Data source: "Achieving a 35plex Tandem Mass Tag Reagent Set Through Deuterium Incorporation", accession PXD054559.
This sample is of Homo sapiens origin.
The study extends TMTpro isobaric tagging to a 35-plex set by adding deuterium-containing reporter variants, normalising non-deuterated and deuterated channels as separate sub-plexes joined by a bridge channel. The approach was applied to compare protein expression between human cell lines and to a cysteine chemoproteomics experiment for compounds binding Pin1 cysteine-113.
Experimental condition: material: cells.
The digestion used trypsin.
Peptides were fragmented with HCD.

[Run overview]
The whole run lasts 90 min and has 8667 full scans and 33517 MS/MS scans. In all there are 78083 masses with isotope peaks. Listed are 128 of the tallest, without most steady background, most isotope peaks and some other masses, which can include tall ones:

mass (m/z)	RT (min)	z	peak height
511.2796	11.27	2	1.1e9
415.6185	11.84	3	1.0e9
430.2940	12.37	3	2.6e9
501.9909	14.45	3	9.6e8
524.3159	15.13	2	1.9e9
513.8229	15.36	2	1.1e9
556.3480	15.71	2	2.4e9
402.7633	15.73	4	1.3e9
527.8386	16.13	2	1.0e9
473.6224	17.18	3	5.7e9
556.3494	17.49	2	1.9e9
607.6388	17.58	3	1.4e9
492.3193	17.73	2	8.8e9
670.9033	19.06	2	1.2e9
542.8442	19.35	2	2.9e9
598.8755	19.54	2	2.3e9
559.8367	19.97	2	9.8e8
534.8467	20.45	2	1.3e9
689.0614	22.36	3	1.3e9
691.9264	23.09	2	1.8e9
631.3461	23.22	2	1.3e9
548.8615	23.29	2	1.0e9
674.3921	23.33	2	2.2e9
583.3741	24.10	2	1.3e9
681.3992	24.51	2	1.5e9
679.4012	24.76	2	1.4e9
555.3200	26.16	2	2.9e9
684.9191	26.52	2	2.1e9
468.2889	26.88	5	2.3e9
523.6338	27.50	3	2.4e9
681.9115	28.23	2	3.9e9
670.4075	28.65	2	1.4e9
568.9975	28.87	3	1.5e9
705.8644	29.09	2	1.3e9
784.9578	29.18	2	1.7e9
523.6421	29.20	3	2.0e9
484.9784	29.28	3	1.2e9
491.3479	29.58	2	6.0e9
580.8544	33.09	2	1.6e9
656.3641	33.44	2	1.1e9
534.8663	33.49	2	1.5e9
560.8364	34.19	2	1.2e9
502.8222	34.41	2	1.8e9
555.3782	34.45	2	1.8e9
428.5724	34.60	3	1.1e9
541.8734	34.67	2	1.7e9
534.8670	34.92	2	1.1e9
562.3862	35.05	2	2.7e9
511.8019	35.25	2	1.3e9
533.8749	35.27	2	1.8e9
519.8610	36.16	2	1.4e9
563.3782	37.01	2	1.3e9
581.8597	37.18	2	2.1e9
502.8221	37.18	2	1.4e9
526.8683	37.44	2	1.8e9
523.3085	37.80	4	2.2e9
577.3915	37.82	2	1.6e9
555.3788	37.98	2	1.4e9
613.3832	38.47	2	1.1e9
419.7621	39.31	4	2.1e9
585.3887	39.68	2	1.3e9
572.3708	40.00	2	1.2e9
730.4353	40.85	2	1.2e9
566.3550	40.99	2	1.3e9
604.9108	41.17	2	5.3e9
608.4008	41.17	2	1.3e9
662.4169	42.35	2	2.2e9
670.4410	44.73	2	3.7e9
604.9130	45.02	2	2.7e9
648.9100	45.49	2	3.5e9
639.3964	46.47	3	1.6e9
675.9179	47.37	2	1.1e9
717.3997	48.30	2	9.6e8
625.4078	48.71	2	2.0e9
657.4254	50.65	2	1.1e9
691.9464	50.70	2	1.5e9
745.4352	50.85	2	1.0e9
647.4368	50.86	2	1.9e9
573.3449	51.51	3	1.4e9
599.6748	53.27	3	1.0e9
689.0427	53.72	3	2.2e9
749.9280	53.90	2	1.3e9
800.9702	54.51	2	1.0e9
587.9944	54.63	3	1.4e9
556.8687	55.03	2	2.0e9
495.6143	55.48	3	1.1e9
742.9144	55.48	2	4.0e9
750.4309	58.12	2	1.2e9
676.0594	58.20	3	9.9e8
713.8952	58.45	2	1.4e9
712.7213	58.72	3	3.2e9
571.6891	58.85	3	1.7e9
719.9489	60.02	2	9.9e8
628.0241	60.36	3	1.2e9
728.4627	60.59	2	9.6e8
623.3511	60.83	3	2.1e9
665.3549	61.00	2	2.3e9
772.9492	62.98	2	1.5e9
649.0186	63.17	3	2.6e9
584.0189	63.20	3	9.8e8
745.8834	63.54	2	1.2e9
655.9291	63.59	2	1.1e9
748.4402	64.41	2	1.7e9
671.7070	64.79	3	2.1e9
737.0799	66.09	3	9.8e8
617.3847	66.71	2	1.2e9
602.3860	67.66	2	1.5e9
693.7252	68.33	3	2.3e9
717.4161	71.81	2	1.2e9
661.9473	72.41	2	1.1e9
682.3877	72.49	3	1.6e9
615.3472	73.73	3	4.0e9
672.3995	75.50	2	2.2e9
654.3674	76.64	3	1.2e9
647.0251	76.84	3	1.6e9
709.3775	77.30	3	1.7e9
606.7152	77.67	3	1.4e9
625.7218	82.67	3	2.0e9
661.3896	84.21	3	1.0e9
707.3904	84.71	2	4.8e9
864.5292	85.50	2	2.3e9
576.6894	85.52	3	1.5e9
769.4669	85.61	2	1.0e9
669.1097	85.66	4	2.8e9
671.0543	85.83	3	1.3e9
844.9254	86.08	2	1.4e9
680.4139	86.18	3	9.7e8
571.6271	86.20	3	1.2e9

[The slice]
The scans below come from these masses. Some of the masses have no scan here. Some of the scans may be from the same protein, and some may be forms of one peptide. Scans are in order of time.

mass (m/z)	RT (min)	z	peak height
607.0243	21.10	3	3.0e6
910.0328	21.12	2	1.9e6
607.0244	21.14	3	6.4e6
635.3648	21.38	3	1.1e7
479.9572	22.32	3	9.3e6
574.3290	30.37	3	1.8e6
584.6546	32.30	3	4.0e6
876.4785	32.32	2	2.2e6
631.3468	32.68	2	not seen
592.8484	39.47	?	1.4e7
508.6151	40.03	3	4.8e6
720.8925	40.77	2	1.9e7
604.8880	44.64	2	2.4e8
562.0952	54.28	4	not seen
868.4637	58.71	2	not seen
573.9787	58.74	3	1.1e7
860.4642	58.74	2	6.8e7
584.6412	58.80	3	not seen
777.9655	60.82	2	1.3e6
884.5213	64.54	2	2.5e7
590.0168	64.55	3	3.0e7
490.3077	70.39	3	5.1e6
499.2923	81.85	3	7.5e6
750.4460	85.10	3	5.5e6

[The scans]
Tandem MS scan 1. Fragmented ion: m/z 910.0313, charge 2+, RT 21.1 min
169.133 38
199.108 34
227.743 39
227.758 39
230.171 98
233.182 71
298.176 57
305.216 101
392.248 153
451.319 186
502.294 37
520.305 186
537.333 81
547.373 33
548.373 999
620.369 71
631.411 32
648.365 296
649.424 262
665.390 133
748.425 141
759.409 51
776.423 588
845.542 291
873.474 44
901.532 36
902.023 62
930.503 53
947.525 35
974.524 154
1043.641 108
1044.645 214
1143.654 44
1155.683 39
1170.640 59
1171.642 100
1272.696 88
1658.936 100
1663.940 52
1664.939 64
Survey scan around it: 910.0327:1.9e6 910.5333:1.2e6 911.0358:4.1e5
Ranking: {"(+304.21)-SQQQPTPVTPK(+304.21)": "99%"}
Source protein: Histone acetyltransferase KAT7 (KAT7, O95251)
Ion assignments: 548.37 y2, 776.42 b4, 648.37 b3, 845.54 y5, 649.42 y3, 520.31 b2, 451.32 y1, 974.52 b6, 392.25 b1, 748.43 a4, 1043.64 y7, 305.22 intact tag, 620.37 a3, 1170.64 b8, 298.18 internal-TPV, 873.47 b5, 502.29 b2-H2O, 199.11 internal-PT, 631.41 y3-H2O

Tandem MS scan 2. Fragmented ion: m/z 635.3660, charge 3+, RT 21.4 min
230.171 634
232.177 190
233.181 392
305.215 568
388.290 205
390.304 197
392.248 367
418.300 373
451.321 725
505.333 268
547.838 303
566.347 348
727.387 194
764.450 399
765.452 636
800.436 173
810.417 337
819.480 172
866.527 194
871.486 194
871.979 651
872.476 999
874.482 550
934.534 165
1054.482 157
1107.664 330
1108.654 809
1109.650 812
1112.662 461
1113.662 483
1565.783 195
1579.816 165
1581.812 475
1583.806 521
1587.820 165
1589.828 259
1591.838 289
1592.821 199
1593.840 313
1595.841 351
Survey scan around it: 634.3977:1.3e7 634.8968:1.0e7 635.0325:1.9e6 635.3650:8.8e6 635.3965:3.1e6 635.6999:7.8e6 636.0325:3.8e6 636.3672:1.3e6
Ranking: {"(+304.21)-IK(+304.21)EDEDDK(+304.21)": "99%"}
Source protein: Endoplasmin (HSP90B1, P14625) (or a close relative)
Ion assignments: 451.32 y1, 305.22 intact tag, 418.30 b1, 566.35 y2, 810.42 y4, 547.84 b4^2, 390.30 a1, 727.39 b7^2, 1054.48 y6

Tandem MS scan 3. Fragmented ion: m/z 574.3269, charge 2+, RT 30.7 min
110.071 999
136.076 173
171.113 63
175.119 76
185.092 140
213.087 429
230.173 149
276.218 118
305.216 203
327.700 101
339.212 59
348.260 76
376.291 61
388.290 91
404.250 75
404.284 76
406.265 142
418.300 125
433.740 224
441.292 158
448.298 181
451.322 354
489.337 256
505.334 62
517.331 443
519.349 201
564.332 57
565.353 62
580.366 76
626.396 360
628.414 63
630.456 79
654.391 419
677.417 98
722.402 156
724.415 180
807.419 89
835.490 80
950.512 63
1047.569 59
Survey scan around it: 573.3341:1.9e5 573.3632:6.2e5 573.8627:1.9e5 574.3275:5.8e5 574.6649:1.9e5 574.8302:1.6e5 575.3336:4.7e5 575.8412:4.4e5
Ranking: no confident match

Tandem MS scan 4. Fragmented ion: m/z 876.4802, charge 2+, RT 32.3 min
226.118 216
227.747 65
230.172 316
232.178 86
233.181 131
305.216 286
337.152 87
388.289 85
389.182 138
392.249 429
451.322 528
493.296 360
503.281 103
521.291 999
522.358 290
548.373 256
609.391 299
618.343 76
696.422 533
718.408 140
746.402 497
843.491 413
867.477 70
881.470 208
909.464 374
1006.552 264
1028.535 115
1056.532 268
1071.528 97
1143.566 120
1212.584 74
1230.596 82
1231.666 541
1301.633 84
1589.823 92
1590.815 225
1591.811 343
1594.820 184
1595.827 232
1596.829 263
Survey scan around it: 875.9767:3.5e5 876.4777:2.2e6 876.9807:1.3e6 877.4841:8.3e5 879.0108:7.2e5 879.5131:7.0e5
Ranking: {"(+304.21)-SEPQYFSSAK(+304.21)": "99%"}
Source protein: Histone-lysine N-methyltransferase 2A (KMT2A, Q03164)
Ion assignments: 521.29 b2, 1231.67 y8, 696.42 y4, 451.32 y1, 746.40 b4, 392.25 b1, 843.49 y5, 909.46 b5, 493.30 a2, 609.39 y3, 522.36 y2, 305.22 intact tag, 1056.53 b6, 1006.55 y6, 226.12 internal-PQ, 881.47 a5, 718.41 a4, 389.18 internal-PQY, 1143.57 b7, 1028.54 a6, 503.28 b2-H2O, 1301.63 b9, 1230.60 b8, 618.34 b3, 1212.58 b8-H2O, 867.48 precursor-H2O^2

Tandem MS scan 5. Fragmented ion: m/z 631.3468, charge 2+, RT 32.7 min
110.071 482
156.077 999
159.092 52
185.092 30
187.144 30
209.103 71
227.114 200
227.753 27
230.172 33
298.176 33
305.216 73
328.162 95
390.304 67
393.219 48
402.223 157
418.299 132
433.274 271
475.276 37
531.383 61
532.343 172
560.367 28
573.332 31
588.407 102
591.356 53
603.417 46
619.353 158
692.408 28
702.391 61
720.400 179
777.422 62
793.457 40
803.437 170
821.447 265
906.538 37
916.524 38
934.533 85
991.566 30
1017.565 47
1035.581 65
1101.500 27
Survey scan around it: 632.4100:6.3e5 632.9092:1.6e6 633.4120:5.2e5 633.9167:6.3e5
Ranking: {"(+304.21)-QWTTITAH": "99%"}
Source protein: GRB2-associated and regulator of MAPK protein 1 (GAREM1, Q9H706)
Ion assignments: 156.08 y1, 110.07 immonium H, 433.27 b1, 821.45 b4, 227.11 y2, 720.40 b3, 803.44 b4-H2O, 619.35 b2, 328.16 y3, 934.53 b5, 305.22 intact tag, 209.10 y2-H2O, 1035.58 b6, 702.39 b3-H2O, 591.36 a2, 159.09 immonium W, 1017.57 b6-H2O, 793.46 a4, 916.52 b5-H2O, 906.54 a5, 692.41 a3

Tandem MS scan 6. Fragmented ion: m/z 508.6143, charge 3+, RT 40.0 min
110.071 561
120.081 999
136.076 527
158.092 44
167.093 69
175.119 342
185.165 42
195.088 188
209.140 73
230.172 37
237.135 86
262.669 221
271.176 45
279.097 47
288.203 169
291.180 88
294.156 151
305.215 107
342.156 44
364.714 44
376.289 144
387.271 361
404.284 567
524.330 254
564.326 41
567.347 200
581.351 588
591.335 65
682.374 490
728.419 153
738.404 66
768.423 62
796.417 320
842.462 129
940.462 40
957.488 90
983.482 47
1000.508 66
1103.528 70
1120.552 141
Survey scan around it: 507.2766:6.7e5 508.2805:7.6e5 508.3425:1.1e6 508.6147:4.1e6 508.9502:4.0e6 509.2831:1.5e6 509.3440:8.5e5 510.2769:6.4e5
Ranking: {"(+304.21)-VYDNFGHVIR": "99%"}
Source protein: Regulator of telomere elongation helicase 1 (RTEL1, Q9NZ71)
Ion assignments: 120.08 immonium F, 581.35 y5, 404.28 b1, 110.07 immonium H, 136.08 immonium Y, 682.37 b3, 387.27 y3, 175.12 y1, 796.42 b4, 524.33 y4, 262.67 y4^2, 567.35 b2, 195.09 internal-GH, 288.20 y2, 728.42 y6, 294.16 internal-GHV, 376.29 a1, 1120.55 y9, 842.46 y7, 305.22 intact tag, 957.49 y8, 291.18 y5^2, 237.14 internal-HV, 209.14 internal-HV-CO, 1103.53 y9-NH3, 167.09 internal-GH-CO, 1000.51 b6, 768.42 a4, 279.10 internal-YD, 983.48 b6-NH3, 271.18 y2-NH3, 342.16 internal-FGH, 158.09 y1-NH3, 364.71 y6^2, 564.33 y5-NH3, 940.46 y8-NH3

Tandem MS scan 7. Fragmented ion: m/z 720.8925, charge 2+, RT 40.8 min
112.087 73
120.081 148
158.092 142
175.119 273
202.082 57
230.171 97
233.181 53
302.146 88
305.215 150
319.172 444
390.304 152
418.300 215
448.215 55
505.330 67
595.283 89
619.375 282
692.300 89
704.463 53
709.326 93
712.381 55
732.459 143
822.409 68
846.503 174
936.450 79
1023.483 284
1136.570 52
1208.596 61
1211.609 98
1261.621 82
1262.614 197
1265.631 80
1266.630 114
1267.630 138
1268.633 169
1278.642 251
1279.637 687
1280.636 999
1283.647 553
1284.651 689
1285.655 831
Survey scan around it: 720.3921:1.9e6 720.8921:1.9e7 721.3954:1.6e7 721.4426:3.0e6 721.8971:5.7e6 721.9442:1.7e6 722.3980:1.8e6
Ranking: {"(+304.21)-ISNINFEGSR": "99%"}
Source protein: snRNA-activating protein complex subunit 4 (SNAPC4, Q5SXM2)
Ion assignments: 319.17 y3, 1023.48 y9, 619.38 b3, 175.12 y1, 418.30 b1, 846.50 b5, 390.30 a1, 305.22 intact tag, 120.08 immonium F, 732.46 b4, 158.09 y1-NH3, 709.33 y6, 595.28 y5, 692.30 y6-NH3, 302.15 y3-NH3, 936.45 y8, 112.09 immonium R-NH3, 822.41 y7, 505.33 b2, 712.38 precursor-NH3^2, 448.22 y4, 704.46 a4

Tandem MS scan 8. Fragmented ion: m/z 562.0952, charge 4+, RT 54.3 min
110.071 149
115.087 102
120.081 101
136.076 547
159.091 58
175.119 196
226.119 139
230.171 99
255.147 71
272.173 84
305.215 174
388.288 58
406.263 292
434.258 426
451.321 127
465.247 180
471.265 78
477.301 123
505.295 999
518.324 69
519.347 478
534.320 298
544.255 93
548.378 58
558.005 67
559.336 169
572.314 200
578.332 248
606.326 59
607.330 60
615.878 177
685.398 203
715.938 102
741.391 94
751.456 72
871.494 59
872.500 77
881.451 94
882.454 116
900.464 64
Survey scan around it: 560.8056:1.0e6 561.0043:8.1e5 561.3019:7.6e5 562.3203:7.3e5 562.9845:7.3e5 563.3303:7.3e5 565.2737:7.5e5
Ranking: {"(+304.21)-TLPQASLLASTGPRPK(+304.21)": "99%"}
Source protein: snRNA-activating protein complex subunit 4 (SNAPC4, Q5SXM2)
Ion assignments: 519.35 b2, 406.26 b1, 615.88 y9^2, 305.22 intact tag, 559.34 y8^2, 451.32 y1, 715.94 y11^2, 751.46 y12^2, 548.38 y2

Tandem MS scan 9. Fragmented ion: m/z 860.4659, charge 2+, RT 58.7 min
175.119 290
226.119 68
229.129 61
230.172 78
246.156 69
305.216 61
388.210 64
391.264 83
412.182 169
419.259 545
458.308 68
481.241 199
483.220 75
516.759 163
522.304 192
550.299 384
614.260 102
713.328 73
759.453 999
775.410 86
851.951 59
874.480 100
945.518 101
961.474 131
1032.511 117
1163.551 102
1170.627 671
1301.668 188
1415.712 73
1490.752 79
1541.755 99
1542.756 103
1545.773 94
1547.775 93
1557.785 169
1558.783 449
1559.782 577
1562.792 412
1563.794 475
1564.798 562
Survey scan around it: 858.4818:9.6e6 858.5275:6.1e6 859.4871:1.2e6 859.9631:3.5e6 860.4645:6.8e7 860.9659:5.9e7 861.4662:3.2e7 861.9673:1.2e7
Ranking: {"(+304.21)-NMPQADAMVLVAR": "99%"}
Source protein: Nuclear receptor coactivator 5 (NCOA5, Q9HCD5)
Ion assignments: 759.45 y7, 1170.63 y11, 419.26 b1, 550.30 b2, 175.12 y1, 522.30 a2, 1301.67 y12, 412.18 internal-PQAD, 961.47 b6, 1032.51 b7, 1163.55 b8, 614.26 internal-PQADAM, 945.52 y9, 874.48 y8, 775.41 b4, 391.26 a1, 483.22 internal-PQADA, 246.16 y2, 458.31 y4, 226.12 internal-PQ, 229.13 y2-NH3, 305.22 intact tag, 851.95 precursor-NH3^2

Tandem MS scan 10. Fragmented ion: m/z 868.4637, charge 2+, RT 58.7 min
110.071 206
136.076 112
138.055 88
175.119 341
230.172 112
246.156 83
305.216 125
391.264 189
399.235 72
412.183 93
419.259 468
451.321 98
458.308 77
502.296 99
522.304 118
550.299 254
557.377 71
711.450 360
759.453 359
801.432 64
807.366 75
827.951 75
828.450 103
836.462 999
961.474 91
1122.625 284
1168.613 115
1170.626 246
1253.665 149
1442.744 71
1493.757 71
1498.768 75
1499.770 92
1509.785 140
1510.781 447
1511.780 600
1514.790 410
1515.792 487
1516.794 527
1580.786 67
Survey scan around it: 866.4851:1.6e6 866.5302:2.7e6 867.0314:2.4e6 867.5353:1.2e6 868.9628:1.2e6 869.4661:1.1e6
Compared with scan 9, the neutral mass is about 16.00 Da heavier. The peaks in common include that scan's b1, b2, b6, y1, y2 and y4.
Ranking: {"(+304.21)-NMPQADAM(+15.99)VLVAR": "75%", "(+304.21)-NM(+15.99)PQADAMVLVAR": "25%"}
Positional isomers that this scan does not fully resolve.
Source protein: Nuclear receptor coactivator 5 (NCOA5, Q9HCD5)
Ion assignments (first sequence): 836.46 precursor-CH4SO^2, 419.26 b1, 711.45 y7-CH4SO, 175.12 y1, 1122.63 y11-CH4SO, 550.30 b2, 391.26 a1, 1253.67 y12-CH4SO, 305.22 intact tag, 522.30 a2, 1168.61 y11-H2O, 412.18 internal-PQAD, 961.47 b6, 246.16 y2, 458.31 y4, 557.38 y5

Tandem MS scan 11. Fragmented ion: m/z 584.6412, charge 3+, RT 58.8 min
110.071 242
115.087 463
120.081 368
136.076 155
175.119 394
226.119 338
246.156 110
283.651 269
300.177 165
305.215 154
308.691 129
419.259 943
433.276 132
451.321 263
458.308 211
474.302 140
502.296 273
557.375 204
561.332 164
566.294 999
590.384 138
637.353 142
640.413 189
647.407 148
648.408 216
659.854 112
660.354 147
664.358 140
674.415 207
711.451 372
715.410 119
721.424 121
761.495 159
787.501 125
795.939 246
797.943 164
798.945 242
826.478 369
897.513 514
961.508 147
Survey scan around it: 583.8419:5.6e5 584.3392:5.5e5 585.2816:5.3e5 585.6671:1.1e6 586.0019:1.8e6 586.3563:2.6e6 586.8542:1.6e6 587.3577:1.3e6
Against scan 9, the neutral mass is about 31.98 Da heavier. Recurring here: that scan's b1, y1, y2 and y4.
Ranking: {"(+304.21)-NM(+15.99)PQADAM(+15.99)VLVAR": "99%"}
Source protein: Nuclear receptor coactivator 5 (NCOA5, Q9HCD5)
Ion assignments: 566.29 b2, 419.26 b1, 897.51 y9-CH4SO, 175.12 y1, 711.45 y7-CH4SO, 826.48 y8-CH4SO, 502.30 b2-CH4SO, 458.31 y4, 557.38 y5, 640.41 y6-CH4SO, 305.22 intact tag, 961.51 y9, 246.16 y2

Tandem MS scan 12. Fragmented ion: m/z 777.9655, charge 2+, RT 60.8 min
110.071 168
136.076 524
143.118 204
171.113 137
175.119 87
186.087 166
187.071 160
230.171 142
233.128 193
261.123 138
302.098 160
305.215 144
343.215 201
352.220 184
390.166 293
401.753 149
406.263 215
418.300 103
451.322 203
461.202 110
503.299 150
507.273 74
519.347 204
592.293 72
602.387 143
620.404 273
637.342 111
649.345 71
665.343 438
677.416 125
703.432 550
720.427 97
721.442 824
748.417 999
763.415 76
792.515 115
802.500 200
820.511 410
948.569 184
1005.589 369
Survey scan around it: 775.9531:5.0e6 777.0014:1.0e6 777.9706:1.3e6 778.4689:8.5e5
Ranking: {"(+304.21)-LSEELLDK(+304.21)": "90%"}
Source protein: Cytochrome P450 20A1 (CYP20A1, Q6UW02)
Ion assignments: 451.32 y1, 305.22 intact tag, 792.52 y4, 418.30 b1, 763.42 b4

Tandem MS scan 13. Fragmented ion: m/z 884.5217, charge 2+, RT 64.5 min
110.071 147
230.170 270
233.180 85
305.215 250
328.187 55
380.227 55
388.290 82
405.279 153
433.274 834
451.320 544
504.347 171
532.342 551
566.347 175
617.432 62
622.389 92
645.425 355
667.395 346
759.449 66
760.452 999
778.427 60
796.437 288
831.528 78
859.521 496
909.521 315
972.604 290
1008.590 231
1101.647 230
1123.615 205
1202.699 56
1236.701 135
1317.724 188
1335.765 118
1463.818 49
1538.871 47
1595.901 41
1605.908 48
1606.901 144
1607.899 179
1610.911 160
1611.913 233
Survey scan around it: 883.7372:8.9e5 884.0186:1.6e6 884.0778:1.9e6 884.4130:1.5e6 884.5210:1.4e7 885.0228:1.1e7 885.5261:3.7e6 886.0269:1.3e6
Ranking: {"(+304.21)-QVIDVLETDK(+304.21)": "99%"}
Source protein: Nucleobindin-2 (NUCB2, P80303)
Ion assignments: 760.45 b4, 433.27 b1, 532.34 b2, 451.32 y1, 859.52 b5, 645.43 b3, 667.40 y3, 909.52 y5, 972.60 b6, 796.44 y4, 305.22 intact tag, 1008.59 y6, 1101.65 b7, 1123.62 y7, 1317.72 b9, 566.35 y2, 504.35 a2, 405.28 a1, 1236.70 y8, 1335.77 y9, 831.53 a5, 617.43 a3, 778.43 y4-H2O, 1202.70 b8, 328.19 internal-VID

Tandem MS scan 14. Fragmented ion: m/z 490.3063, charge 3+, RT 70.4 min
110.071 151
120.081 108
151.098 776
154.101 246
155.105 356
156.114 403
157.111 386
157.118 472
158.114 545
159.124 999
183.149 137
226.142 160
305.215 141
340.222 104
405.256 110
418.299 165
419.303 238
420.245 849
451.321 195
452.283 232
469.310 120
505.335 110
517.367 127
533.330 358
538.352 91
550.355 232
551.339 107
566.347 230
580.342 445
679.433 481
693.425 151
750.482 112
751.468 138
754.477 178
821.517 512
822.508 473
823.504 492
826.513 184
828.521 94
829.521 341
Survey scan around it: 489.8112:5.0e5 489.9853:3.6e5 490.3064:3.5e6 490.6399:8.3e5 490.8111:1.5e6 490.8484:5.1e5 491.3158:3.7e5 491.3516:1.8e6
Ranking: {"(+304.21)-FQLPLDK(+304.21)": "99%"}
Source protein: Histone-lysine N-methyltransferase 2A (KMT2A, Q03164)
Ion assignments: 679.43 y3, 580.34 b2, 452.28 b1, 566.35 y2, 451.32 y1, 693.43 b3, 305.22 intact tag, 120.08 immonium F, 340.22 y3^2

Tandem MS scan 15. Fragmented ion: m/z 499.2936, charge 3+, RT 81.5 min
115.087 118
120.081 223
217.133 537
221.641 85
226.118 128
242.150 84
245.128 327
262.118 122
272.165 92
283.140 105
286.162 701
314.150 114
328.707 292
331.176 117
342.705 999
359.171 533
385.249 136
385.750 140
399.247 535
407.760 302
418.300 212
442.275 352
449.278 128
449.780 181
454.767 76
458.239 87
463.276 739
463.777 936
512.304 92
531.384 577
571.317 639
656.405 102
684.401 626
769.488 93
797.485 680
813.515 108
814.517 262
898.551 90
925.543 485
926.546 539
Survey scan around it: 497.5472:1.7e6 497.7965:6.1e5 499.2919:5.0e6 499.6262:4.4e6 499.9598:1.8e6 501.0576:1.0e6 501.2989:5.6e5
Ranking: no peptide assigned

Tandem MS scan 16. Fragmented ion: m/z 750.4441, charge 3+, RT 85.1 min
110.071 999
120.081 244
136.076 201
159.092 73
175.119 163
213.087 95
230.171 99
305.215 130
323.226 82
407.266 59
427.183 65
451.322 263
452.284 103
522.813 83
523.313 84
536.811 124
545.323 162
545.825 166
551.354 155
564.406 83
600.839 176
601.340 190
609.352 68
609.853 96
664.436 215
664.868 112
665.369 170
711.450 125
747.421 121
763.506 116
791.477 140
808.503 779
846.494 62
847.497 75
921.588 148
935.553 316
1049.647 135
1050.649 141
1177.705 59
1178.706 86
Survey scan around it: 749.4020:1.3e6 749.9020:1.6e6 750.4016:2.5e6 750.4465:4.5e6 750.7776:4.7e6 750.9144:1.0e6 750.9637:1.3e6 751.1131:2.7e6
Ranking: {"(+304.21)-FVLVGDHQQLPPLVLNR": "99%"}
Source protein: DNA replication ATP-dependent helicase/nuclease DNA2 (DNA2, P51530)
Ion assignments: 110.07 immonium H, 808.50 y7, 935.55 b6, 120.08 immonium F, 664.44 b3, 601.34 b8^2 13C, 600.84 b8^2, 665.37 b9^2 13C, 175.12 y1, 551.35 b2, 921.59 y8, 1050.65 y9 13C, 791.48 y7-NH3, 1049.65 y9, 305.22 intact tag, 711.45 y6, 536.81 b7^2, 763.51 b4, 664.87 b9^2, 452.28 b1, 1177.71 y10, 407.27 internal-PPLV

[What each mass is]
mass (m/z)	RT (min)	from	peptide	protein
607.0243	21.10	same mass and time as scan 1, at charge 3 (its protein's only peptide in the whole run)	(+304.21)-SQQQPTPVTPK(+304.21)	KAT7 (rests on one peptide)
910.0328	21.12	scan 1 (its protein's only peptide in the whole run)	(+304.21)-SQQQPTPVTPK(+304.21)	KAT7 (rests on one peptide)
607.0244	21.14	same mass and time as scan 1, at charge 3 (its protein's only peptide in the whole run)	(+304.21)-SQQQPTPVTPK(+304.21)	KAT7 (rests on one peptide)
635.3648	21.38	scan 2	(+304.21)-IK(+304.21)EDEDDK(+304.21)	HSP90B1 (or a close relative)
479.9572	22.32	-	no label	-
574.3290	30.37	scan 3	no label	-
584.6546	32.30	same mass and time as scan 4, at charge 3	(+304.21)-SEPQYFSSAK(+304.21)	KMT2A
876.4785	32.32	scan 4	(+304.21)-SEPQYFSSAK(+304.21)	KMT2A
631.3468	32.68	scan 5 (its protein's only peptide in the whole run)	(+304.21)-QWTTITAH	GAREM1 (rests on one peptide)
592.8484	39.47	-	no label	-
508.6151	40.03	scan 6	(+304.21)-VYDNFGHVIR	RTEL1
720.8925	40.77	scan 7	(+304.21)-ISNINFEGSR	SNAPC4
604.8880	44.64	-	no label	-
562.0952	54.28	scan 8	(+304.21)-TLPQASLLASTGPRPK(+304.21)	SNAPC4
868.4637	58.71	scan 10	(+304.21)-NMPQADAM(+15.99)VLVAR (site uncertain)	NCOA5
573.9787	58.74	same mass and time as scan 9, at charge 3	(+304.21)-NMPQADAMVLVAR	NCOA5
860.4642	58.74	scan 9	(+304.21)-NMPQADAMVLVAR	NCOA5
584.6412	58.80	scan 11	(+304.21)-NM(+15.99)PQADAM(+15.99)VLVAR	NCOA5
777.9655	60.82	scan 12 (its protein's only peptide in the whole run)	(+304.21)-LSEELLDK(+304.21)	CYP20A1 (rests on one peptide)
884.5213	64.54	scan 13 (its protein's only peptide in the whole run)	(+304.21)-QVIDVLETDK(+304.21)	NUCB2 (rests on one peptide)
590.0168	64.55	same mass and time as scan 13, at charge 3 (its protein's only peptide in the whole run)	(+304.21)-QVIDVLETDK(+304.21)	NUCB2 (rests on one peptide)
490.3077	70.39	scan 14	(+304.21)-FQLPLDK(+304.21)	KMT2A
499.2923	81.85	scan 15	no label	-
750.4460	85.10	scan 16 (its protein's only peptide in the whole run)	(+304.21)-FVLVGDHQQLPPLVLNR	DNA2 (rests on one peptide)

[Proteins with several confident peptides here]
- Scans 4 and 14: 2 peptides of Histone-lysine N-methyltransferase 2A (KMT2A, Q03164). These scans cover residues 627-636 and 3543-3549 of its 3969 residues.
- Scans 7 and 8: 2 peptides of snRNA-activating protein complex subunit 4 (SNAPC4, Q5SXM2). These scans cover residues 266-275 and 874-889 of its 1469 residues.